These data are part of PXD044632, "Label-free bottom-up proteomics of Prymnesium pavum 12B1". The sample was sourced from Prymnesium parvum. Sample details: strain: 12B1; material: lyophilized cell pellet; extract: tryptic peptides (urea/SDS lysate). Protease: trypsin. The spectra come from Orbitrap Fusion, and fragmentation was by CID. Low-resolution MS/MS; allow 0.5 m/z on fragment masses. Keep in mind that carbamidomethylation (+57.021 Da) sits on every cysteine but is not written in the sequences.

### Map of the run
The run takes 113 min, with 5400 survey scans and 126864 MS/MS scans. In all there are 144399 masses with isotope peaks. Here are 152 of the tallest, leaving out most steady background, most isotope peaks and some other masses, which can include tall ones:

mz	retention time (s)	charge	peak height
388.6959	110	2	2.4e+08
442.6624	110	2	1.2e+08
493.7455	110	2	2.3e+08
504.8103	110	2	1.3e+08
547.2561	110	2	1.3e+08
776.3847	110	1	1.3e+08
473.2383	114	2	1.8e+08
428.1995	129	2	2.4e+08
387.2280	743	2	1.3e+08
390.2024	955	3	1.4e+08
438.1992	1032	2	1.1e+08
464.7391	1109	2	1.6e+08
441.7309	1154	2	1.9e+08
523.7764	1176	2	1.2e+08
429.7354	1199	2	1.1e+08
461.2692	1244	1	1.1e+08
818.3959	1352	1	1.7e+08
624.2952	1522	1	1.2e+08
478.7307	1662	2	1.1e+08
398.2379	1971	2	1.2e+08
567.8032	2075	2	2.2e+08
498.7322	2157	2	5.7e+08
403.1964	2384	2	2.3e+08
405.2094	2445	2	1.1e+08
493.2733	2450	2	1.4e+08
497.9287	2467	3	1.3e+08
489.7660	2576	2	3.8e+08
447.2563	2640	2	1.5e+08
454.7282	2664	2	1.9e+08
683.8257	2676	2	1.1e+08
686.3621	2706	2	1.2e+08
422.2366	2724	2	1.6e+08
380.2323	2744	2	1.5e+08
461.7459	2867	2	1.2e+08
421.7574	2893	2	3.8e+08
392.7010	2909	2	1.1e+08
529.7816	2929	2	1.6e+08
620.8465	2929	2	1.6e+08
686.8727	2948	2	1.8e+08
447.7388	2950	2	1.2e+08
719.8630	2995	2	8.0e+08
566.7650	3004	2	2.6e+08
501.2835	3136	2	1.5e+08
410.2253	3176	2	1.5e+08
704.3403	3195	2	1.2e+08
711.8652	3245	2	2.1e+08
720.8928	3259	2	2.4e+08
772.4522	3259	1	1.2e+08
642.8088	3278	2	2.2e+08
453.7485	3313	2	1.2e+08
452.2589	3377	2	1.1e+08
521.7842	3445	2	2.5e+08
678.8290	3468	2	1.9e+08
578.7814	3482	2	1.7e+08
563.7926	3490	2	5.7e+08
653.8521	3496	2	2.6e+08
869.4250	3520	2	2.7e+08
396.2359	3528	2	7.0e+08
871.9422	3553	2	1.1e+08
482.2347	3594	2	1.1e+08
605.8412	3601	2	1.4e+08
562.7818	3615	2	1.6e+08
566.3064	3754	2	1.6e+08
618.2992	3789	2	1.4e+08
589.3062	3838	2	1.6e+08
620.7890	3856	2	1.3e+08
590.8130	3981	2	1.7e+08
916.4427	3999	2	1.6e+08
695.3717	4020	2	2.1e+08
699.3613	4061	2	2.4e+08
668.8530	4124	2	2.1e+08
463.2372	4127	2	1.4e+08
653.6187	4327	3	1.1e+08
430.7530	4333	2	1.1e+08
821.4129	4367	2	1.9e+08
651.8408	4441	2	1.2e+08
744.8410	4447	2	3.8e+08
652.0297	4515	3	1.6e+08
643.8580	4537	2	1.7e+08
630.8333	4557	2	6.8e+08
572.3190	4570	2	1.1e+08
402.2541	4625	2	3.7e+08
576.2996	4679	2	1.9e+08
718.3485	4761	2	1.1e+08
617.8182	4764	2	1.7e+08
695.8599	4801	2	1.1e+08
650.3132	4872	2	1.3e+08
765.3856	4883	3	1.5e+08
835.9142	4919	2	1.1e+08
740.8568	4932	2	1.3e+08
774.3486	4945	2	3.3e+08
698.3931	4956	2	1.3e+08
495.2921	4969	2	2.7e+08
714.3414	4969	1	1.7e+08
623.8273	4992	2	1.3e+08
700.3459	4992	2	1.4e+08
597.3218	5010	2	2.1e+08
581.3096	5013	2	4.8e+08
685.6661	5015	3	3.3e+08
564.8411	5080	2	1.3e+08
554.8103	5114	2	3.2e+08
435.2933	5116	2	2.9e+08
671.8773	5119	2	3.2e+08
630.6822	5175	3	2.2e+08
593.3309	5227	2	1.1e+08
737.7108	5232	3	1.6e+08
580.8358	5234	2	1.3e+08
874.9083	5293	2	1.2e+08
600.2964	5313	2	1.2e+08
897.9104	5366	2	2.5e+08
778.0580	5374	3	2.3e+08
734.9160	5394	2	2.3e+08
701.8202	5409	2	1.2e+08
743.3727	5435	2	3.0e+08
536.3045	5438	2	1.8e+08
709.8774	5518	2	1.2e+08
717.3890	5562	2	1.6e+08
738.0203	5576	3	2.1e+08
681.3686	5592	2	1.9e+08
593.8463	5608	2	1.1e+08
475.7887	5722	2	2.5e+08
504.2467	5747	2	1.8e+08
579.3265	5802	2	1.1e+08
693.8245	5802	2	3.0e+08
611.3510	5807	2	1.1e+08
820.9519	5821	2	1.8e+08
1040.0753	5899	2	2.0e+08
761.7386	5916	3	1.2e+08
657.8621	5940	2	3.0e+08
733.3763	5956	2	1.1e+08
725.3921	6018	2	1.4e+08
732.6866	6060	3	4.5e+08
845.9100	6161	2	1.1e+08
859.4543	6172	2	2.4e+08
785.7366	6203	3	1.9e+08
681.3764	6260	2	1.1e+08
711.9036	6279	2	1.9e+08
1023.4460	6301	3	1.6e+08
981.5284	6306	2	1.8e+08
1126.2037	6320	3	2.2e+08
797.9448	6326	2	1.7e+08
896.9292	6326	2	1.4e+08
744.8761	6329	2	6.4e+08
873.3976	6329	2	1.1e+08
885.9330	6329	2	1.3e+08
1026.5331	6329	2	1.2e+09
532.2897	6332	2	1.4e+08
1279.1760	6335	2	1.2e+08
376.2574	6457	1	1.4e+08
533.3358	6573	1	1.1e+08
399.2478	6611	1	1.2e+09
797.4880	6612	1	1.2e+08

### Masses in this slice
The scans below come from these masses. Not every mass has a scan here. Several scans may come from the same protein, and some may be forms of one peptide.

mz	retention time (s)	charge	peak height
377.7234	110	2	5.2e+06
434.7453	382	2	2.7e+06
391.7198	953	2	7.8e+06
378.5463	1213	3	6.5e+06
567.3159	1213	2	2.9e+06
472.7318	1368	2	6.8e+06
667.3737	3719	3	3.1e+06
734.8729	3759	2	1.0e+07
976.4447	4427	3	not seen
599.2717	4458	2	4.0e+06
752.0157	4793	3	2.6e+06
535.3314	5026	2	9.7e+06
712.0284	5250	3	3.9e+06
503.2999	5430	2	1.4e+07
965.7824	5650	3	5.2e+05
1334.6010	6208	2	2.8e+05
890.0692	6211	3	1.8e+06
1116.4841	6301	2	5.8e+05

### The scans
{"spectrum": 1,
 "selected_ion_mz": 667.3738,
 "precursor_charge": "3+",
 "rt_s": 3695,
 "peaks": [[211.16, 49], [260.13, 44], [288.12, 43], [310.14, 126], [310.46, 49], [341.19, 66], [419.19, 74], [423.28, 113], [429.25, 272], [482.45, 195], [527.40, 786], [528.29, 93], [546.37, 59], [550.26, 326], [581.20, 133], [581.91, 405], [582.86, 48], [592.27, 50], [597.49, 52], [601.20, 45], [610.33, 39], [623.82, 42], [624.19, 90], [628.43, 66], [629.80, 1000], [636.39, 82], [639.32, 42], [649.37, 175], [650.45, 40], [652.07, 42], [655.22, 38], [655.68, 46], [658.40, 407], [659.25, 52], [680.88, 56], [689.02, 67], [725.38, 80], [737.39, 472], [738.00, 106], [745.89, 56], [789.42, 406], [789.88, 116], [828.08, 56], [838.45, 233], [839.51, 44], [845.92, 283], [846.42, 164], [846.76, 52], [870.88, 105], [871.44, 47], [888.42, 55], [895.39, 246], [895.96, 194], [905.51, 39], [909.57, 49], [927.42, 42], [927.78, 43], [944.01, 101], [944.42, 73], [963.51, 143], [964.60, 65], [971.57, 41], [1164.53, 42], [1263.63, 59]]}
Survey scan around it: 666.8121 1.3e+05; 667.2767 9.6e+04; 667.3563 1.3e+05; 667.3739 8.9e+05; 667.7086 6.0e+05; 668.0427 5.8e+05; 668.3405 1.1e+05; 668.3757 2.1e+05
Labelled peaks: y2 = 260.13 | y5 = 527.40 | y9 = 963.51 | y9++ = 482.45 | y10++ = 546.37 | y11++ = 581.91 | y12++ = 639.32 | y13++ = 689.02 | y14++ = 745.89 | y15++ = 789.42 | y16++ = 845.92 | y17++ = 895.39 | y18++ = 944.01 | y18+++ = 629.80 | b2 = 211.16 | b3 = 310.14 | b4 = 423.28 | b8 = 838.45 | b9 = 909.57 | b12++ = 636.39 | b14++ = 737.39 | b17++ = 870.88 | b17+++ = 581.20 | b18++ = 927.42 | y5 isotope = 528.29 | b8 isotope = 839.51 | y9 isotope = 964.60
Match: IPVISNVDAKPHSDPAVIK
Confidence: 99%
Also possible: none close
Protein: Malonyl-CoA:ACP transacylase (MAT) domain-containing protein (AB1Y20_002656, A0AB34J9N8)

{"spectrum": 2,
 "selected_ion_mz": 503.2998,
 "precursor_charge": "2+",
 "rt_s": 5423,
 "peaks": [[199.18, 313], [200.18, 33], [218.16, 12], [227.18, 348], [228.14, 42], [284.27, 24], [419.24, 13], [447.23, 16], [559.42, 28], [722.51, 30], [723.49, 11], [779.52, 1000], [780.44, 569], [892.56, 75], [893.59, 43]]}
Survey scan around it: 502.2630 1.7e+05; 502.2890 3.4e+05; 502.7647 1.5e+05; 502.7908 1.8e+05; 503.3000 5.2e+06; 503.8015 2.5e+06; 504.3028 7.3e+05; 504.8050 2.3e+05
Labelled peaks: y2 = 218.16 | y5 = 559.42 | y6 = 722.51 | y7 = 779.52 | y8 = 892.56 | b2 = 227.18 | b3 = 284.27 | b4 = 447.23 | a2 = 199.18 | y6 isotope = 723.49 | y7 isotope = 780.44 | y8 isotope = 893.59
Match: ILGYDLLAK
Confidence: 99%
Also possible: none close
Protein: Malonyl-CoA:ACP transacylase (MAT) domain-containing protein (AB1Y20_002656, A0AB34J9N8)

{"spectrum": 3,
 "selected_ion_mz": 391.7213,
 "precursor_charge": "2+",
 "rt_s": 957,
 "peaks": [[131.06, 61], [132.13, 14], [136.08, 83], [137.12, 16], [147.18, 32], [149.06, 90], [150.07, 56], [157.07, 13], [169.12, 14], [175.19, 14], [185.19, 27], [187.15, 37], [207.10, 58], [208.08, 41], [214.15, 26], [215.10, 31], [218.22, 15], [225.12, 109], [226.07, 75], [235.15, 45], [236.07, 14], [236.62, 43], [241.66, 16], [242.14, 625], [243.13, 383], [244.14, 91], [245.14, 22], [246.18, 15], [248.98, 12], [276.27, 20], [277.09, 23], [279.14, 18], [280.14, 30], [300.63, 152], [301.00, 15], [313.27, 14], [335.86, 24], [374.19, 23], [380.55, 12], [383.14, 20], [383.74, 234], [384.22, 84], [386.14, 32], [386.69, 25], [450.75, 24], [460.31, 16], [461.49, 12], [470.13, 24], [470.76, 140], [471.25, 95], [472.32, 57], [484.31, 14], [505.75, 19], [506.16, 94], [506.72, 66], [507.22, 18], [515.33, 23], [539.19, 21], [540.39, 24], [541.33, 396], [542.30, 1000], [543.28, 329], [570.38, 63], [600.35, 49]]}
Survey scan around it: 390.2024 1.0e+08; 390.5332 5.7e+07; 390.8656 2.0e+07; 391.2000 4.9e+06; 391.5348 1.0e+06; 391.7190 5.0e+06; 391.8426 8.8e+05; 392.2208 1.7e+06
Labelled peaks: -
Match: no confident match

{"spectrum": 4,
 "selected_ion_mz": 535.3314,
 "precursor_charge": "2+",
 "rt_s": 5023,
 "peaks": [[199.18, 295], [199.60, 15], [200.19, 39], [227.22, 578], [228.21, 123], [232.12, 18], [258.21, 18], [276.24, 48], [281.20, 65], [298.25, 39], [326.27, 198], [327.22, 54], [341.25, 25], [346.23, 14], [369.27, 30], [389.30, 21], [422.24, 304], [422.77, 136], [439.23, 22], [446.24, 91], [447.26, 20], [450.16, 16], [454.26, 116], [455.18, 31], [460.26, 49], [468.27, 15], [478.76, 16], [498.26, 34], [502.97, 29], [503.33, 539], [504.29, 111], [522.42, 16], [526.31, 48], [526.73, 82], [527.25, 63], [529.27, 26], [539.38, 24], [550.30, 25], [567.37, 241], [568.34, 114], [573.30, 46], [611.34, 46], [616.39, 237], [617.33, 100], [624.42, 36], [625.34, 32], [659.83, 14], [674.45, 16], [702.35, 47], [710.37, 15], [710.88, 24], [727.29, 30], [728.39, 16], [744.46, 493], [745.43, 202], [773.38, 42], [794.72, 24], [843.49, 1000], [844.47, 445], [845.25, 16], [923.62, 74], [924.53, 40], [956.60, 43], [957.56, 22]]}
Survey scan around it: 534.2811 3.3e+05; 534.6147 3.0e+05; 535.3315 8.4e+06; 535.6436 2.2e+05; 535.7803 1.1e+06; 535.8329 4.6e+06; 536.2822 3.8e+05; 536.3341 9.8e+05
Labelled peaks: y2 = 276.24 | y3 = 389.30 | y4 = 446.24 | y5 = 503.33 | y6 = 616.39 | y7 = 744.46 | y8 = 843.49 | y8++ = 422.24 | y9 = 956.60 | b2 = 227.22 | b3 = 326.27 | b4 = 454.26 | b5 = 567.37 | b6 = 624.42 | b9 = 923.62 | b5-NH3 = 550.30 | a2 = 199.18 | a3 = 298.25 | a5 = 539.38 | precursor-H2O++ = 526.31 | y4 isotope = 447.26 | b4 isotope = 455.18 | y5 isotope = 504.29 | b5 isotope = 568.34 | y6 isotope = 617.33 | y7 isotope = 745.43 | y8 isotope = 844.47 | b9 isotope = 924.53 | y9 isotope = 957.56
Match: LLVQLGGLEK
Confidence: 99%
Also possible: none close
Protein: Glutathione transferase (AB1Y20_017366, A0AB34JK07)

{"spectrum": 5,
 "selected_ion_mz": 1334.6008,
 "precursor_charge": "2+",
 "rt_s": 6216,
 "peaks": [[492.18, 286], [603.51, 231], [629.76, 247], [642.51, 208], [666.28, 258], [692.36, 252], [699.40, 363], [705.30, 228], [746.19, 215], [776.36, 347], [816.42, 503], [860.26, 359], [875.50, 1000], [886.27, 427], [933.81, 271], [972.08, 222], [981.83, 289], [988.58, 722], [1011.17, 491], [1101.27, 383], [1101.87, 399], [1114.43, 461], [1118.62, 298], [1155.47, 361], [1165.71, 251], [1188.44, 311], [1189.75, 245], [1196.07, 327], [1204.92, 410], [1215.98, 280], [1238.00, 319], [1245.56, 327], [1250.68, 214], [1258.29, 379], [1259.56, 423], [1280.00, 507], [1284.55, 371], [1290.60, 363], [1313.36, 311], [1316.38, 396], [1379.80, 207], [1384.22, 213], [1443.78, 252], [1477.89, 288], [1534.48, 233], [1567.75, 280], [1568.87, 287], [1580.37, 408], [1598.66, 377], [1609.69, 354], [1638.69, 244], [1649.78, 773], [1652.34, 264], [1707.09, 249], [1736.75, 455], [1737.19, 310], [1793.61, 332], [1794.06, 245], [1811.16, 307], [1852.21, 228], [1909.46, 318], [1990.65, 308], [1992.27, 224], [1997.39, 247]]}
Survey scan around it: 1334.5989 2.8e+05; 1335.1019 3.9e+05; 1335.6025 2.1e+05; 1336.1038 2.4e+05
Labelled peaks: y7 = 705.30 | y9 = 875.50 | y10 = 988.58 | y11 = 1101.27 | y12 = 1188.44 | y13 = 1259.56 | y16 = 1534.48 | y17 = 1649.78 | y18 = 1736.75 | b8 = 746.19 | b17 = 1567.75 | b19 = 1793.61 | b17 isotope = 1568.87
Match: GEAMQAASDASDSGMASIIGLDAETAAK
Confidence: 90%
Also possible: none close
Protein: Malonyl-CoA:ACP transacylase (MAT) domain-containing protein (AB1Y20_002656, A0AB34J9N8)

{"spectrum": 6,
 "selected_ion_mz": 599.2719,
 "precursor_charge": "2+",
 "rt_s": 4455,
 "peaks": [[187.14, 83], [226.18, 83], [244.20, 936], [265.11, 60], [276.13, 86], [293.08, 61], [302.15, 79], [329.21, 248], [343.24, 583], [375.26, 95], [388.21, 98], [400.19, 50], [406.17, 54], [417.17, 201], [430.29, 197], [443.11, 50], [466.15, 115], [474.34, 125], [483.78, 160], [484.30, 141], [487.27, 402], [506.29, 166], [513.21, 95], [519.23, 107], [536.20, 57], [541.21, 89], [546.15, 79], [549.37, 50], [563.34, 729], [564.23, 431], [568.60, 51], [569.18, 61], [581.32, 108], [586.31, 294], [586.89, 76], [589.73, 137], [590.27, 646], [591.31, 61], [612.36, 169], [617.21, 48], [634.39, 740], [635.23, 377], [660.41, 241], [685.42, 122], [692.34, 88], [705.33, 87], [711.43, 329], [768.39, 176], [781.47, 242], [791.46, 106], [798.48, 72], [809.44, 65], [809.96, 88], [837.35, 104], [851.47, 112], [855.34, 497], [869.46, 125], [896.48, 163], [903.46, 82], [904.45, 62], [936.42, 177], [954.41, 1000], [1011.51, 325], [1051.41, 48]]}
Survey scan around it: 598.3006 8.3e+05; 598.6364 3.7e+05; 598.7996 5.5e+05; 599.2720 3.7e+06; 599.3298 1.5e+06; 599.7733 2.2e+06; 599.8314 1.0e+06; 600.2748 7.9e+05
Labelled peaks: y2 = 244.20 | y3 = 343.24 | y4 = 506.29 | y5 = 563.34 | y6 = 634.39 | y7 = 781.47 | y8 = 896.48 | y9 = 1011.51 | b2 = 187.14 | b3 = 302.15 | b4 = 417.17 | b7 = 692.34 | b8 = 855.34 | b9 = 954.41 | b10 = 1051.41 | y2-H2O = 226.18 | b4-NH3 = 400.19 | b5-H2O = 546.15 | b6-H2O = 617.21 | b8-H2O = 837.35 | b9-H2O = 936.42 | a5 = 536.20 | precursor-H2O++ = 590.27
Match: ADDDFAGYVPK
Confidence: 99%
Also possible: none close
Protein: Malonyl-CoA:ACP transacylase (MAT) domain-containing protein (AB1Y20_002656, A0AB34J9N8)

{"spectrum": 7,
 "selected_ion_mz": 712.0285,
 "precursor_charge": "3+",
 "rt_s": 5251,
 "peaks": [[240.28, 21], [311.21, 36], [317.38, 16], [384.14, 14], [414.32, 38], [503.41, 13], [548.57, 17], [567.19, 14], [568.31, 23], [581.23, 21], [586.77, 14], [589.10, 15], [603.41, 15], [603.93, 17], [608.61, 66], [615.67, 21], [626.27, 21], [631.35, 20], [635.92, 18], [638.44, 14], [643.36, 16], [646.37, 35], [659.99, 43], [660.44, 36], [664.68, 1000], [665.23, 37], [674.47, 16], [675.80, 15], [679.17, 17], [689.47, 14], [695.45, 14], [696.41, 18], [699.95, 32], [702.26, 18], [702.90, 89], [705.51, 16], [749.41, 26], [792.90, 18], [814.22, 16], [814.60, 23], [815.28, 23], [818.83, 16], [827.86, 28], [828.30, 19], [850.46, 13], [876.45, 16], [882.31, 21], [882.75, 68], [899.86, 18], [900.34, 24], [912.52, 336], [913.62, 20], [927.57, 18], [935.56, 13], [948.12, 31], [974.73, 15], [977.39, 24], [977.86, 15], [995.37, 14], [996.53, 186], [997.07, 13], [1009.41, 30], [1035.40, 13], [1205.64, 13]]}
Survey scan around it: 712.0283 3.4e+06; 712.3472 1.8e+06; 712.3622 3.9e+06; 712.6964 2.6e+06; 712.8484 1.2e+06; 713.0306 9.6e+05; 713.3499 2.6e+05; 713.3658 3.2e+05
Labelled peaks: y18++ = 912.52 | y19++ = 948.12 | y20++ = 996.53 | y20+++ = 664.68 | b3 = 240.28 | b4 = 311.21
Match: AAPAPAAAEVWPSIGGVGGYHR
Confidence: 90%
Also possible: none close
Protein: Uncharacterized protein (AB1Y20_003643, A0AB34J7N9)

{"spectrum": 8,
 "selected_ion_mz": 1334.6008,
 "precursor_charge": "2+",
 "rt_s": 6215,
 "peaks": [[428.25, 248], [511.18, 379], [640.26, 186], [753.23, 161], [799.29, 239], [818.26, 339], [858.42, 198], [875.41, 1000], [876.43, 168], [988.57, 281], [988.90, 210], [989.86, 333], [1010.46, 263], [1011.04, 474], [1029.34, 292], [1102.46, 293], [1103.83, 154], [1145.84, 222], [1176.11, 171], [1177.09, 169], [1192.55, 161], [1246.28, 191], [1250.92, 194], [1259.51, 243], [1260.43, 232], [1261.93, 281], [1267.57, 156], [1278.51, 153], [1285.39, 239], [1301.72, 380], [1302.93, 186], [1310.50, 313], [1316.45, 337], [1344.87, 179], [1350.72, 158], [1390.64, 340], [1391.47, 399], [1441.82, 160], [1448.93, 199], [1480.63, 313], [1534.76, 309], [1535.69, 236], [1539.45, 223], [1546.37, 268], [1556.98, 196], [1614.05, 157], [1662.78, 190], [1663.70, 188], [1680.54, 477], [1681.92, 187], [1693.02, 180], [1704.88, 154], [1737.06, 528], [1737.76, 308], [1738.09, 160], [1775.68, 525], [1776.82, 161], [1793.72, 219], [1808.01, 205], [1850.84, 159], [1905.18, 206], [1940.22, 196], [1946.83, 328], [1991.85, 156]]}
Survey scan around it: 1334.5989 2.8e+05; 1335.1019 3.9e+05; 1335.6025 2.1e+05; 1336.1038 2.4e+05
The same precursor as scan 5 and at about the same time. Shared peaks include scan 5's b19, y9, y10, y13, y16 and y18.
Labelled peaks: y8 = 818.26 | y9 = 875.41 | y10 = 988.57 | y13 = 1259.51 | y14 = 1390.64 | y16 = 1534.76 | y18 = 1737.06 | y19 = 1808.01 | b14 = 1278.51 | b16 = 1480.63 | b18 = 1680.54 | b19 = 1793.72 | b20 = 1850.84 | y9-NH3 = 858.42 | y21-H2O = 1991.85 | b15-H2O = 1391.47 | b18-H2O = 1662.78 | b19-H2O = 1775.68 | b21-NH3 = 1946.83 | y9 isotope = 876.43 | y16 isotope = 1535.69 | b19-H2O isotope = 1776.82
Match: GEAMQAASDASDSGMASIIGLDAETAAK
Confidence: 90%
Also possible: none close
Protein: Malonyl-CoA:ACP transacylase (MAT) domain-containing protein (AB1Y20_002656, A0AB34J9N8)

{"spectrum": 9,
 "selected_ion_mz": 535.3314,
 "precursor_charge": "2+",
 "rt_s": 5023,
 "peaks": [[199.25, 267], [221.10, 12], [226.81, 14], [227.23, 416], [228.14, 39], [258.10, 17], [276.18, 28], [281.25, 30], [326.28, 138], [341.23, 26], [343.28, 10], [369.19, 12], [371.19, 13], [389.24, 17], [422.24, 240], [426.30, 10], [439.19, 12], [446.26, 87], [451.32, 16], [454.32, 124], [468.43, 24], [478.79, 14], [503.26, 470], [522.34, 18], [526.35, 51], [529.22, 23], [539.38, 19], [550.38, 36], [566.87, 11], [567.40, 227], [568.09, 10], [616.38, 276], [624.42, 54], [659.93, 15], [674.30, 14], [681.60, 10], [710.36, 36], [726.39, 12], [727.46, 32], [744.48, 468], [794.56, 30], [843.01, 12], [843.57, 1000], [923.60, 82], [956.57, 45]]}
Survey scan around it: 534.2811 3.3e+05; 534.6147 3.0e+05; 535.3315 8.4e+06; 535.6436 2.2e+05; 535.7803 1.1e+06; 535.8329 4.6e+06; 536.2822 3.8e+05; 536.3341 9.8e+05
The same precursor as scan 4 and at about the same time. Shared peaks include scan 4's y3, y4, y5, y6, y7, y8, y8++ and y9.
Labelled peaks: y2 = 276.18 | y3 = 389.24 | y4 = 446.26 | y5 = 503.26 | y6 = 616.38 | y7 = 744.48 | y8 = 843.57 | y8++ = 422.24 | y9 = 956.57 | b2 = 227.23 | b3 = 326.28 | b4 = 454.32 | b5 = 567.40 | b6 = 624.42 | b8 = 794.56 | b9 = 923.60 | y7-NH3 = 727.46 | b5-NH3 = 550.38 | a2 = 199.25 | precursor-H2O++ = 526.35
Match: LLVQLGGLEK
Confidence: 99%
Also possible: none close
Protein: Glutathione transferase (AB1Y20_017366, A0AB34JK07)

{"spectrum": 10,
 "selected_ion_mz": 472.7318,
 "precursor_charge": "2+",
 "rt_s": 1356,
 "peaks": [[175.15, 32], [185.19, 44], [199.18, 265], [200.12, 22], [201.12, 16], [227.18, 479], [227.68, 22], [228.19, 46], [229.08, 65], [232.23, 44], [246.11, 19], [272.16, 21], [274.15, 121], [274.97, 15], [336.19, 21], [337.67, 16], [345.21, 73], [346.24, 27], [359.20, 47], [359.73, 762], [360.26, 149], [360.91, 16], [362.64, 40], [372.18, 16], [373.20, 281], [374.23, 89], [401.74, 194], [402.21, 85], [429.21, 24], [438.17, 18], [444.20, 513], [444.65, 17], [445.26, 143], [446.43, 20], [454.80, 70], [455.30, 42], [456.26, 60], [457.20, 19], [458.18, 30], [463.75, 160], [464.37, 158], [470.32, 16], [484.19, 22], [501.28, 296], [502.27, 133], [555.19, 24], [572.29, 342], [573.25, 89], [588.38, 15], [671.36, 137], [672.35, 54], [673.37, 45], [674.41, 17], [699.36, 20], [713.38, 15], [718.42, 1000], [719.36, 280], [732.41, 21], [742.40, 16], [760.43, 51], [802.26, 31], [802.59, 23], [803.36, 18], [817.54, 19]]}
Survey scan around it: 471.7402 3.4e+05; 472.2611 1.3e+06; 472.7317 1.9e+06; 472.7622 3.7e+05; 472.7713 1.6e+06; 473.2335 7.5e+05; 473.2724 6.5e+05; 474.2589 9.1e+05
Labelled peaks: y1 = 175.15 | y2 = 232.23 | y4 = 444.20 | y5 = 572.29 | y6 = 671.36 | y6++ = 336.19 | y7++ = 401.74 | b3 = 274.15 | b4 = 373.20 | b5 = 501.28 | b7 = 713.38 | y5-NH3 = 555.19 | b5-NH3 = 484.19 | a4 = 345.21 | precursor-H2O++ = 463.75 | b4 isotope = 374.23 | b5 isotope = 502.27 | y5 isotope = 573.25 | y6 isotope = 672.35
Match: AAMVQPDGR
Confidence: 99%
Also possible: none close
Protein: Glutathione transferase (AB1Y20_017366, A0AB34JK07)

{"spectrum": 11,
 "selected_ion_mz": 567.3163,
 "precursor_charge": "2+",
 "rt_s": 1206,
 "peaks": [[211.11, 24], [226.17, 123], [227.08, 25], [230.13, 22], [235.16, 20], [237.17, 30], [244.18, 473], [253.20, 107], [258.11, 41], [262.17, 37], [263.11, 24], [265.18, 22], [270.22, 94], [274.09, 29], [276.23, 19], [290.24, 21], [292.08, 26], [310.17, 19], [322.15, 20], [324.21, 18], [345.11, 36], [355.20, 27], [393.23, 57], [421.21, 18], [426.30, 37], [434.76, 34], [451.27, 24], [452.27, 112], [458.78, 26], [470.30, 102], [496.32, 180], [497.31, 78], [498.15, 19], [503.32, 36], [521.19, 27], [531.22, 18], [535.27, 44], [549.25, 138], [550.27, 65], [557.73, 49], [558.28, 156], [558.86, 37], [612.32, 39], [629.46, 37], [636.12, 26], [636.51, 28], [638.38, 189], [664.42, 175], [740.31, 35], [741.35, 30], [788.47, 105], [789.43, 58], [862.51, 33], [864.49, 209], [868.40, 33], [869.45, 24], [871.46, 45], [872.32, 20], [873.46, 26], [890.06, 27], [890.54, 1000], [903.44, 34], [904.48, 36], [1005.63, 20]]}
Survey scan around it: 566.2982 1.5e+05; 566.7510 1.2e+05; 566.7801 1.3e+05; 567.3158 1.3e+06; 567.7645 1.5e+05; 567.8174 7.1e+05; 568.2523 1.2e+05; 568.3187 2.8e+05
Labelled peaks: y2 = 244.18 | y4 = 470.30 | y6 = 638.38 | y8 = 864.49 | b2 = 270.22 | b4 = 496.32 | b6 = 664.42 | b8 = 890.54 | y2-H2O = 226.17 | y3-H2O = 355.20 | y4-H2O = 452.27 | b2-NH3 = 253.20 | b8-NH3 = 873.46 | a8 = 862.51 | precursor-H2O++ = 558.28 | b4 isotope = 497.31
Match: LRPEPAPEPK
Confidence: 90%
Also possible: none close
Protein: Uncharacterized protein (AB1Y20_003643, A0AB34J7N9)

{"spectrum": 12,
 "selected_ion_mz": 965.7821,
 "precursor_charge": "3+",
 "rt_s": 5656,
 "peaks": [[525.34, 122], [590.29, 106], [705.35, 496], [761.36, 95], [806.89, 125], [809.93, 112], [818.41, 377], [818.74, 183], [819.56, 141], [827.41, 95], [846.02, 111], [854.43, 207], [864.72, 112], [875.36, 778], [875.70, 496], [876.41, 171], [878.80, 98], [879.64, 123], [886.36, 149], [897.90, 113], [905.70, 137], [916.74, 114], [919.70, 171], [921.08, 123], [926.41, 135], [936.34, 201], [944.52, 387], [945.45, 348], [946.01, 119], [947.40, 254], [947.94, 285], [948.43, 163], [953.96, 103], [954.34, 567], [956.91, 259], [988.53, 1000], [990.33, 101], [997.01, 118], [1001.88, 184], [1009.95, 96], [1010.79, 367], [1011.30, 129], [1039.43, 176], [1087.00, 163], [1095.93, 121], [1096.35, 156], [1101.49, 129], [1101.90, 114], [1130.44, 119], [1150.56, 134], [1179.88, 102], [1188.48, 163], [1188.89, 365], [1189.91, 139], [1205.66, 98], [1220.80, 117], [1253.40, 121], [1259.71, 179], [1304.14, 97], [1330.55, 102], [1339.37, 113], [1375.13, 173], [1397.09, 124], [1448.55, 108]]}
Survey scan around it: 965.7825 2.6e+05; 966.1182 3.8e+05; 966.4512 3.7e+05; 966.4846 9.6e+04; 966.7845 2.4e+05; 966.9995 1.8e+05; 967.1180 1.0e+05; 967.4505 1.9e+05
Compared with scan 5, the neutral mass is about 227.14 Da heavier. Recurring here: scan 5's y7, y9, y10, y11, y12 and y13.
Labelled peaks: y6 = 590.29 | y7 = 705.35 | y8 = 818.41 | y9 = 875.36 | y10 = 988.53 | y11 = 1101.49 | y12 = 1188.48 | y13 = 1259.71 | b9 = 886.36 | b15 = 1448.55 | b18++ = 854.43 | b19++ = 897.90 | b20++ = 954.34 | b21++ = 1010.79 | b22++ = 1039.43 | b23++ = 1096.35 | b27++ = 1304.14 | b29++ = 1375.13
Match: ARGEAMQAASDASDSGMASIIGLDAETAAK
Confidence: 99%
Also possible: none close
Protein: Malonyl-CoA:ACP transacylase (MAT) domain-containing protein (AB1Y20_002656, A0AB34J9N8)

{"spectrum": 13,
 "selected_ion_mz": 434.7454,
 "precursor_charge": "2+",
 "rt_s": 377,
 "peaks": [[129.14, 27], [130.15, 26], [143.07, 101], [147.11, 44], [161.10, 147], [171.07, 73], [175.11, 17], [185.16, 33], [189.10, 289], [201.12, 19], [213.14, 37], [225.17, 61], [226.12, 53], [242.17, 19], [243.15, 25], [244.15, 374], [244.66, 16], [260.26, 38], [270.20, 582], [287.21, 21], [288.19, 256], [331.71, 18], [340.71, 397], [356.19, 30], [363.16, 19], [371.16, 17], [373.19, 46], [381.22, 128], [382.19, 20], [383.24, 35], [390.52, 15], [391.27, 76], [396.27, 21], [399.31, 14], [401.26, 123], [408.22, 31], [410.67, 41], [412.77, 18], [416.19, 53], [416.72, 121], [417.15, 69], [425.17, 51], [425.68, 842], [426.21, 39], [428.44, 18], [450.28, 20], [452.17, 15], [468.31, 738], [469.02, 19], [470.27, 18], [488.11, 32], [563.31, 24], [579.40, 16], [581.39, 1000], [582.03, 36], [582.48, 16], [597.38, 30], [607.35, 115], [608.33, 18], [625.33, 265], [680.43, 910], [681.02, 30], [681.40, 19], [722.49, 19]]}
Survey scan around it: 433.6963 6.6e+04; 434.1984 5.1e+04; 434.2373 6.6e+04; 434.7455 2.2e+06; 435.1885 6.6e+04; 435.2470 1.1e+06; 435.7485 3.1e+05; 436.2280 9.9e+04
Labelled peaks: y1 = 147.11 | y2 = 244.15 | y3 = 381.22 | y4 = 468.31 | y5 = 581.39 | y6 = 680.43 | y6++ = 340.71 | y7++ = 391.27 | b2 = 189.10 | b3 = 288.19 | b4 = 401.26 | b6 = 625.33 | y1-H2O = 129.14 | y4-H2O = 450.28 | y5-H2O = 563.31 | b2-H2O = 171.07 | b3-H2O = 270.20 | b4-H2O = 383.24 | b6-H2O = 607.35 | a2 = 161.10 | a3 = 260.26 | a6 = 597.38 | precursor-H2O++ = 425.68 | y3 isotope = 382.19 | b6-H2O isotope = 608.33
Match: STVLSHPK
Confidence: 99%
Also possible: none close
Protein: Glutathione transferase (AB1Y20_017366, A0AB34JK07)

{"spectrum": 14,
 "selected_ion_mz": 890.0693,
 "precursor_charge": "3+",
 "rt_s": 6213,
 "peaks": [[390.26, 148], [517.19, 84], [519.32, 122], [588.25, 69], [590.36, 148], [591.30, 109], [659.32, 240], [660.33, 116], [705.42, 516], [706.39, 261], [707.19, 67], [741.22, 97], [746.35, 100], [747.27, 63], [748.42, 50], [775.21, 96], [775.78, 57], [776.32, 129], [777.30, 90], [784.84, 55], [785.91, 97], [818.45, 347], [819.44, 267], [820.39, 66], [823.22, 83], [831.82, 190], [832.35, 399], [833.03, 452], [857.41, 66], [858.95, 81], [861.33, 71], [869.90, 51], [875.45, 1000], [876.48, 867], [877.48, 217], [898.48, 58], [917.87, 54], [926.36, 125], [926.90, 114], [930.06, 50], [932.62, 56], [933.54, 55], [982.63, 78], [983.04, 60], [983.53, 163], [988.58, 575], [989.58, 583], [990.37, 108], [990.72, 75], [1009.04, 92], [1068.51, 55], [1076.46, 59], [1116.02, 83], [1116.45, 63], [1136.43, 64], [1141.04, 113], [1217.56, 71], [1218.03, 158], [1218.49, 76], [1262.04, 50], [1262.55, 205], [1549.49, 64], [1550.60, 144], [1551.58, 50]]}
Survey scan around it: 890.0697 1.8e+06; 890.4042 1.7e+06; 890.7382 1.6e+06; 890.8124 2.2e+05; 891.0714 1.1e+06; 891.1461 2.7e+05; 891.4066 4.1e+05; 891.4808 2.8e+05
The same neutral mass as scan 5, in a different charge state and at about the same time. Recurring here: that scan's b8, y7, y9 and y10.
Labelled peaks: y4 = 390.26 | y5 = 519.32 | y6 = 590.36 | y7 = 705.42 | y8 = 818.45 | y9 = 875.45 | y10 = 988.58 | y23++ = 1076.46 | y24++ = 1141.04 | b5 = 517.19 | b6 = 588.25 | b7 = 659.32 | b8 = 746.35 | b9 = 861.33 | b16++ = 741.22 | b20++ = 926.36 | b21++ = 982.63 | y9-H2O = 857.41 | b12-H2O = 1116.45 | b17-NH3 = 1550.60 | b18-H2O++ = 831.82 | b7 isotope = 660.33 | y7 isotope = 706.39 | b8 isotope = 747.27 | b17-NH3 isotope = 1551.58
Match: GEAMQAASDASDSGMASIIGLDAETAAK
Confidence: 99%
Also possible: none close
Protein: Malonyl-CoA:ACP transacylase (MAT) domain-containing protein (AB1Y20_002656, A0AB34J9N8)

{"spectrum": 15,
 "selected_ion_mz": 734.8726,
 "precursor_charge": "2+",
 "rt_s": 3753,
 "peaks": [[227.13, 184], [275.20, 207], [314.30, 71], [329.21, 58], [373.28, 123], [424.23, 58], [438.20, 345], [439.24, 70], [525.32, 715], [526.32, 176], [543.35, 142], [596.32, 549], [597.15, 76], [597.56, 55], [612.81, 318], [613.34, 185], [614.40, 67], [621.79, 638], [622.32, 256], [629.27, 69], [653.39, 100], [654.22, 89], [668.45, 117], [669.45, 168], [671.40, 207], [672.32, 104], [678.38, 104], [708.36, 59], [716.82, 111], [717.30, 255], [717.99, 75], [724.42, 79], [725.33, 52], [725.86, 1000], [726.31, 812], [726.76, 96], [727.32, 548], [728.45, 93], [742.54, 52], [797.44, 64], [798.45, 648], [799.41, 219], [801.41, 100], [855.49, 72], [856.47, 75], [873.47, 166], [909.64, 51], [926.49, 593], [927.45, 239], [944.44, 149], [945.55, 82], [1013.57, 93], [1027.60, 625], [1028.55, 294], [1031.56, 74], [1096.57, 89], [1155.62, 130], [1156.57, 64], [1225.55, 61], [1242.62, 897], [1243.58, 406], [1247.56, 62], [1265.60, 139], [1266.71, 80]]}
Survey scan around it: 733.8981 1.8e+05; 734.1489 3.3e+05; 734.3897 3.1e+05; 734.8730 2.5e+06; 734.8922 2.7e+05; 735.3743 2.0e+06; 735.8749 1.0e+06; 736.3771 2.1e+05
Labelled peaks: y3 = 275.20 | y4 = 438.20 | y5 = 525.32 | y6 = 596.32 | y7 = 727.32 | y8 = 798.45 | y9 = 926.49 | y10 = 1027.60 | y11 = 1155.62 | y12 = 1242.62 | y12++ = 621.79 | y13++ = 678.38 | b2 = 227.13 | b3 = 314.30 | b5 = 543.35 | b6 = 671.40 | b7 = 742.54 | b8 = 873.47 | b9 = 944.44 | b10 = 1031.56 | b12 = 1265.60 | y12-NH3 = 1225.55 | y13-H2O++ = 669.45 | b4-H2O = 424.23 | b6-H2O = 653.39 | b7-H2O = 724.42 | b8-H2O = 855.49 | b8-NH3 = 856.47 | b10-H2O = 1013.57 | b12-H2O = 1247.56 | precursor-H2O++ = 725.86 | y4 isotope = 439.24 | y6 isotope = 597.15 | b6 isotope = 672.32 | y7 isotope = 728.45 | y8 isotope = 799.41 | b9 isotope = 945.55 | y10 isotope = 1028.55 | y11 isotope = 1156.57 | y12 isotope = 1243.58 | b12 isotope = 1266.71
Match: ILSQTQAMASYAGK
Confidence: 99%
Also possible: none close
Protein: Glutathione transferase (AB1Y20_017366, A0AB34JK07)

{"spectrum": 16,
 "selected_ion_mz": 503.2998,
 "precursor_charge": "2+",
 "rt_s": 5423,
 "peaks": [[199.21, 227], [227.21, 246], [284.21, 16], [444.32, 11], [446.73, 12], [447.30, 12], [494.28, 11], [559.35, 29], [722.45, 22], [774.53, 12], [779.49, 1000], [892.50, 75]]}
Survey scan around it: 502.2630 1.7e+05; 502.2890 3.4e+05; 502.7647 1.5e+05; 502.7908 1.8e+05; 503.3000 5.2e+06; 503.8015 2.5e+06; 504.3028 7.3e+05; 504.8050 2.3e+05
The same precursor as scan 2 and at about the same time. The peaks in common include that scan's b2, b3, b4, y5, y6, y7 and y8.
Labelled peaks: y4 = 444.32 | y5 = 559.35 | y6 = 722.45 | y7 = 779.49 | y8 = 892.50 | b2 = 227.21 | b3 = 284.21 | b4 = 447.30 | a2 = 199.21
Match: ILGYDLLAK
Confidence: 99%
Also possible: none close
Protein: Malonyl-CoA:ACP transacylase (MAT) domain-containing protein (AB1Y20_002656, A0AB34J9N8)

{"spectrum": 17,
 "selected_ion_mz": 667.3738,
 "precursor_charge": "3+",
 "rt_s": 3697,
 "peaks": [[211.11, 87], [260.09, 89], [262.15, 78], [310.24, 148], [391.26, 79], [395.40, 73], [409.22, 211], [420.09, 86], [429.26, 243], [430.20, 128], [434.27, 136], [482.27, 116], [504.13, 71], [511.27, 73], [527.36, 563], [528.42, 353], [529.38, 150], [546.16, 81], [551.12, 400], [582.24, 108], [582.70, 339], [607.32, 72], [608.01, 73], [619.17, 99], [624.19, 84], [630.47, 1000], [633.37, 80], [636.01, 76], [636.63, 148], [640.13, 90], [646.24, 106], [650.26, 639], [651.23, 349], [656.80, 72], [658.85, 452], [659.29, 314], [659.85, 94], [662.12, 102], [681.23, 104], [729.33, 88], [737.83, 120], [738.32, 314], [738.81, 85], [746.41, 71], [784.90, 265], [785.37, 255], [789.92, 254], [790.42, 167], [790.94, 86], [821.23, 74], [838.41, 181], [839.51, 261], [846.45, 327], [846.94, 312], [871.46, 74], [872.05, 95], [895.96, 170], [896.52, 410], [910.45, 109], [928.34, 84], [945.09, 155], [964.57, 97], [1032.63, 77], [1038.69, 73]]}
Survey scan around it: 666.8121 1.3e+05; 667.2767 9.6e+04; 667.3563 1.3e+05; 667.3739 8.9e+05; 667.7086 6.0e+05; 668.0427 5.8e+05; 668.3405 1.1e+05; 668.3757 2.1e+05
Same precursor as scan 1 and at about the same time. Shared peaks include that scan's b2, b3, b8, b12++, y2, y5 and y11++.
Labelled peaks: y2 = 260.09 | y5 = 527.36 | y7 = 729.33 | y11++ = 582.24 | y16++ = 846.45 | y17++ = 895.96 | b2 = 211.11 | b3 = 310.24 | b8 = 838.41 | b12++ = 636.63 | b17++ = 871.46 | b6-NH3 = 607.32 | a4 = 395.40 | y9++ or a5 = 482.27
Match: IPVISNVDAKPHSDPAVIK
Confidence: 99%
Also possible: none close
Protein: Malonyl-CoA:ACP transacylase (MAT) domain-containing protein (AB1Y20_002656, A0AB34J9N8)

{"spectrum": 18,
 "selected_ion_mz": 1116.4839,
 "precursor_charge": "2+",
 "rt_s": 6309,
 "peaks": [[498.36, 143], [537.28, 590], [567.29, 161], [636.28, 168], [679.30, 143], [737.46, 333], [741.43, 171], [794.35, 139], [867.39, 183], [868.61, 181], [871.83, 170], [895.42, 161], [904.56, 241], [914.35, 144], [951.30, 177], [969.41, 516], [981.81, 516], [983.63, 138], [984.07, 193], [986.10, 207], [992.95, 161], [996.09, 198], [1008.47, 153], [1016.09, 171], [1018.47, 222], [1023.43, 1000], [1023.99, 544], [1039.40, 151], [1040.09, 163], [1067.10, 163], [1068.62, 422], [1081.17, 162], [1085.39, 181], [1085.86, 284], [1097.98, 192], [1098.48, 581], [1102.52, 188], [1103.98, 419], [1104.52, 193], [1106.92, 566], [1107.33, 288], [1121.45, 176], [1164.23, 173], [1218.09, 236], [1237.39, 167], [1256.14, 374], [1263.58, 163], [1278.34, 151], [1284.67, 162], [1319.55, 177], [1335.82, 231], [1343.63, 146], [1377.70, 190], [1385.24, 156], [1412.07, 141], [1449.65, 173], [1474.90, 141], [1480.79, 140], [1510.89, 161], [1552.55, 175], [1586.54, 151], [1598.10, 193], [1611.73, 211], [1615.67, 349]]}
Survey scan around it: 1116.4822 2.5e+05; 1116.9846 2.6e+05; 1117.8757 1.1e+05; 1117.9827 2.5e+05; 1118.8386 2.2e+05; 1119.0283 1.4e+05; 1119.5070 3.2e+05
Labelled peaks: y5 = 537.28 | y6 = 636.28 | y7 = 737.46 | y9 = 969.41 | y10 = 1068.62 | y12 = 1284.67 | y15 = 1615.67 | y19++ = 1067.10 | b10 = 1164.23 | b11 = 1263.58 | precursor-H2O++ = 1107.33
Match: VDECINGCTDVTMTVGGTFR
Confidence: 90%
Also possible: none close
Protein: Glutathione transferase (AB1Y20_017366, A0AB34JK07)

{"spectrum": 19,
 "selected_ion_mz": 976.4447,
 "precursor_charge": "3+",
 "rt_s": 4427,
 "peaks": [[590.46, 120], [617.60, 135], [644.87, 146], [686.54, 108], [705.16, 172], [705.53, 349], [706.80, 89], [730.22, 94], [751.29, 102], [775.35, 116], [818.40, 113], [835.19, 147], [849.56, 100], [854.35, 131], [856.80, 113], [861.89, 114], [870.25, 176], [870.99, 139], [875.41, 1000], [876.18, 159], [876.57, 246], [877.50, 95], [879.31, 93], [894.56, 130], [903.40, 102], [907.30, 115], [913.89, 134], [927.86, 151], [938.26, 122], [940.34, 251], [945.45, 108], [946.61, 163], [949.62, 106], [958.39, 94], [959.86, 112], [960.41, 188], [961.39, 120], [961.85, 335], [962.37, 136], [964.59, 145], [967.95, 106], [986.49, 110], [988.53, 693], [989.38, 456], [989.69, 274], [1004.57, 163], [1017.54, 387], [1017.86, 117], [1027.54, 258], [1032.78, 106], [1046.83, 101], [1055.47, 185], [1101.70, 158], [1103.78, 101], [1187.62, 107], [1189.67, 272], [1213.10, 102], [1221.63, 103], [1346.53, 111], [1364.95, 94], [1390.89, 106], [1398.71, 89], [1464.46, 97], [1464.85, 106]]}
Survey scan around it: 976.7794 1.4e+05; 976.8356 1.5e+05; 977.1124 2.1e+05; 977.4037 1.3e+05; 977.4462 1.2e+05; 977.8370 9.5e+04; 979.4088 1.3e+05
Against scan 12, this peptide measures about 31.99 Da heavier. Shared peaks include scan 12's y6, y7, y8, y9, y10 and y11. Shifted by that mass, divided by the ion's charge: scan 12's b19++ to 913.89, b22++ to 1055.47.
Labelled peaks: y6 = 590.46 | y7 = 705.53 | y8 = 818.40 | y9 = 875.41 | y10 = 988.53 | y11 = 1101.70 | b15 = 1464.46 | b17++ = 835.19 | b19++ = 913.89 | b22++ = 1055.47
Match: ARGEAM(+15.99)QAASDASDSGM(+15.99)ASIIGLDAETAAK
Confidence: 90%
Also possible: none close
Protein: Malonyl-CoA:ACP transacylase (MAT) domain-containing protein (AB1Y20_002656, A0AB34J9N8)

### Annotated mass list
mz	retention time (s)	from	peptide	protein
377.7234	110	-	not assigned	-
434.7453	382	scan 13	STVLSHPK	Glutathione transferase (A0AB34JK07)
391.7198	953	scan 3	not assigned	-
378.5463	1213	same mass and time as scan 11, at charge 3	LRPEPAPEPK	Uncharacterized protein (A0AB34J7N9)
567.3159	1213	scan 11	LRPEPAPEPK	Uncharacterized protein (A0AB34J7N9)
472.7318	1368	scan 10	AAMVQPDGR	Glutathione transferase (A0AB34JK07)
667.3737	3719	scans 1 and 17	IPVISNVDAKPHSDPAVIK	Malonyl-CoA:ACP transacylase (MAT) domain-containing protein (A0AB34J9N8)
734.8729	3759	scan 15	ILSQTQAMASYAGK	Glutathione transferase (A0AB34JK07)
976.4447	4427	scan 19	ARGEAM(+15.99)QAASDASDSGM(+15.99)ASIIGLDAETAAK	Malonyl-CoA:ACP transacylase (MAT) domain-containing protein (A0AB34J9N8)
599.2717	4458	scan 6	ADDDFAGYVPK	Malonyl-CoA:ACP transacylase (MAT) domain-containing protein (A0AB34J9N8)
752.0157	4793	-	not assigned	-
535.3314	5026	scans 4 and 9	LLVQLGGLEK	Glutathione transferase (A0AB34JK07)
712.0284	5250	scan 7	AAPAPAAAEVWPSIGGVGGYHR	Uncharacterized protein (A0AB34J7N9)
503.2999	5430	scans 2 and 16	ILGYDLLAK	Malonyl-CoA:ACP transacylase (MAT) domain-containing protein (A0AB34J9N8)
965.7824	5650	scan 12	ARGEAMQAASDASDSGMASIIGLDAETAAK	Malonyl-CoA:ACP transacylase (MAT) domain-containing protein (A0AB34J9N8)
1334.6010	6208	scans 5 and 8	GEAMQAASDASDSGMASIIGLDAETAAK	Malonyl-CoA:ACP transacylase (MAT) domain-containing protein (A0AB34J9N8)
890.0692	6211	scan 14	GEAMQAASDASDSGMASIIGLDAETAAK	Malonyl-CoA:ACP transacylase (MAT) domain-containing protein (A0AB34J9N8)
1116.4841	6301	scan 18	VDECINGCTDVTMTVGGTFR	Glutathione transferase (A0AB34JK07)

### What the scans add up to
- Scans 1, 2, 5, 6, 8, 12, 14, 16, 17 and 19: 5 peptides of Malonyl-CoA:ACP transacylase (MAT) domain-containing protein (AB1Y20_002656, A0AB34J9N8). These scans cover residues 37-47, 83-91, 165-194 and 278-296 of its 351 residues.
- Scans 4, 9, 10, 13, 15 and 18: 5 peptides of Glutathione transferase (AB1Y20_017366, A0AB34JK07). These scans cover residues 95-108, 123-142, 153-171 and 226-233 of its 248 residues.
- Scans 7 and 11: 2 peptides of Uncharacterized protein (AB1Y20_003643, A0AB34J7N9). These scans cover residues 71-80 and 156-177 of its 185 residues.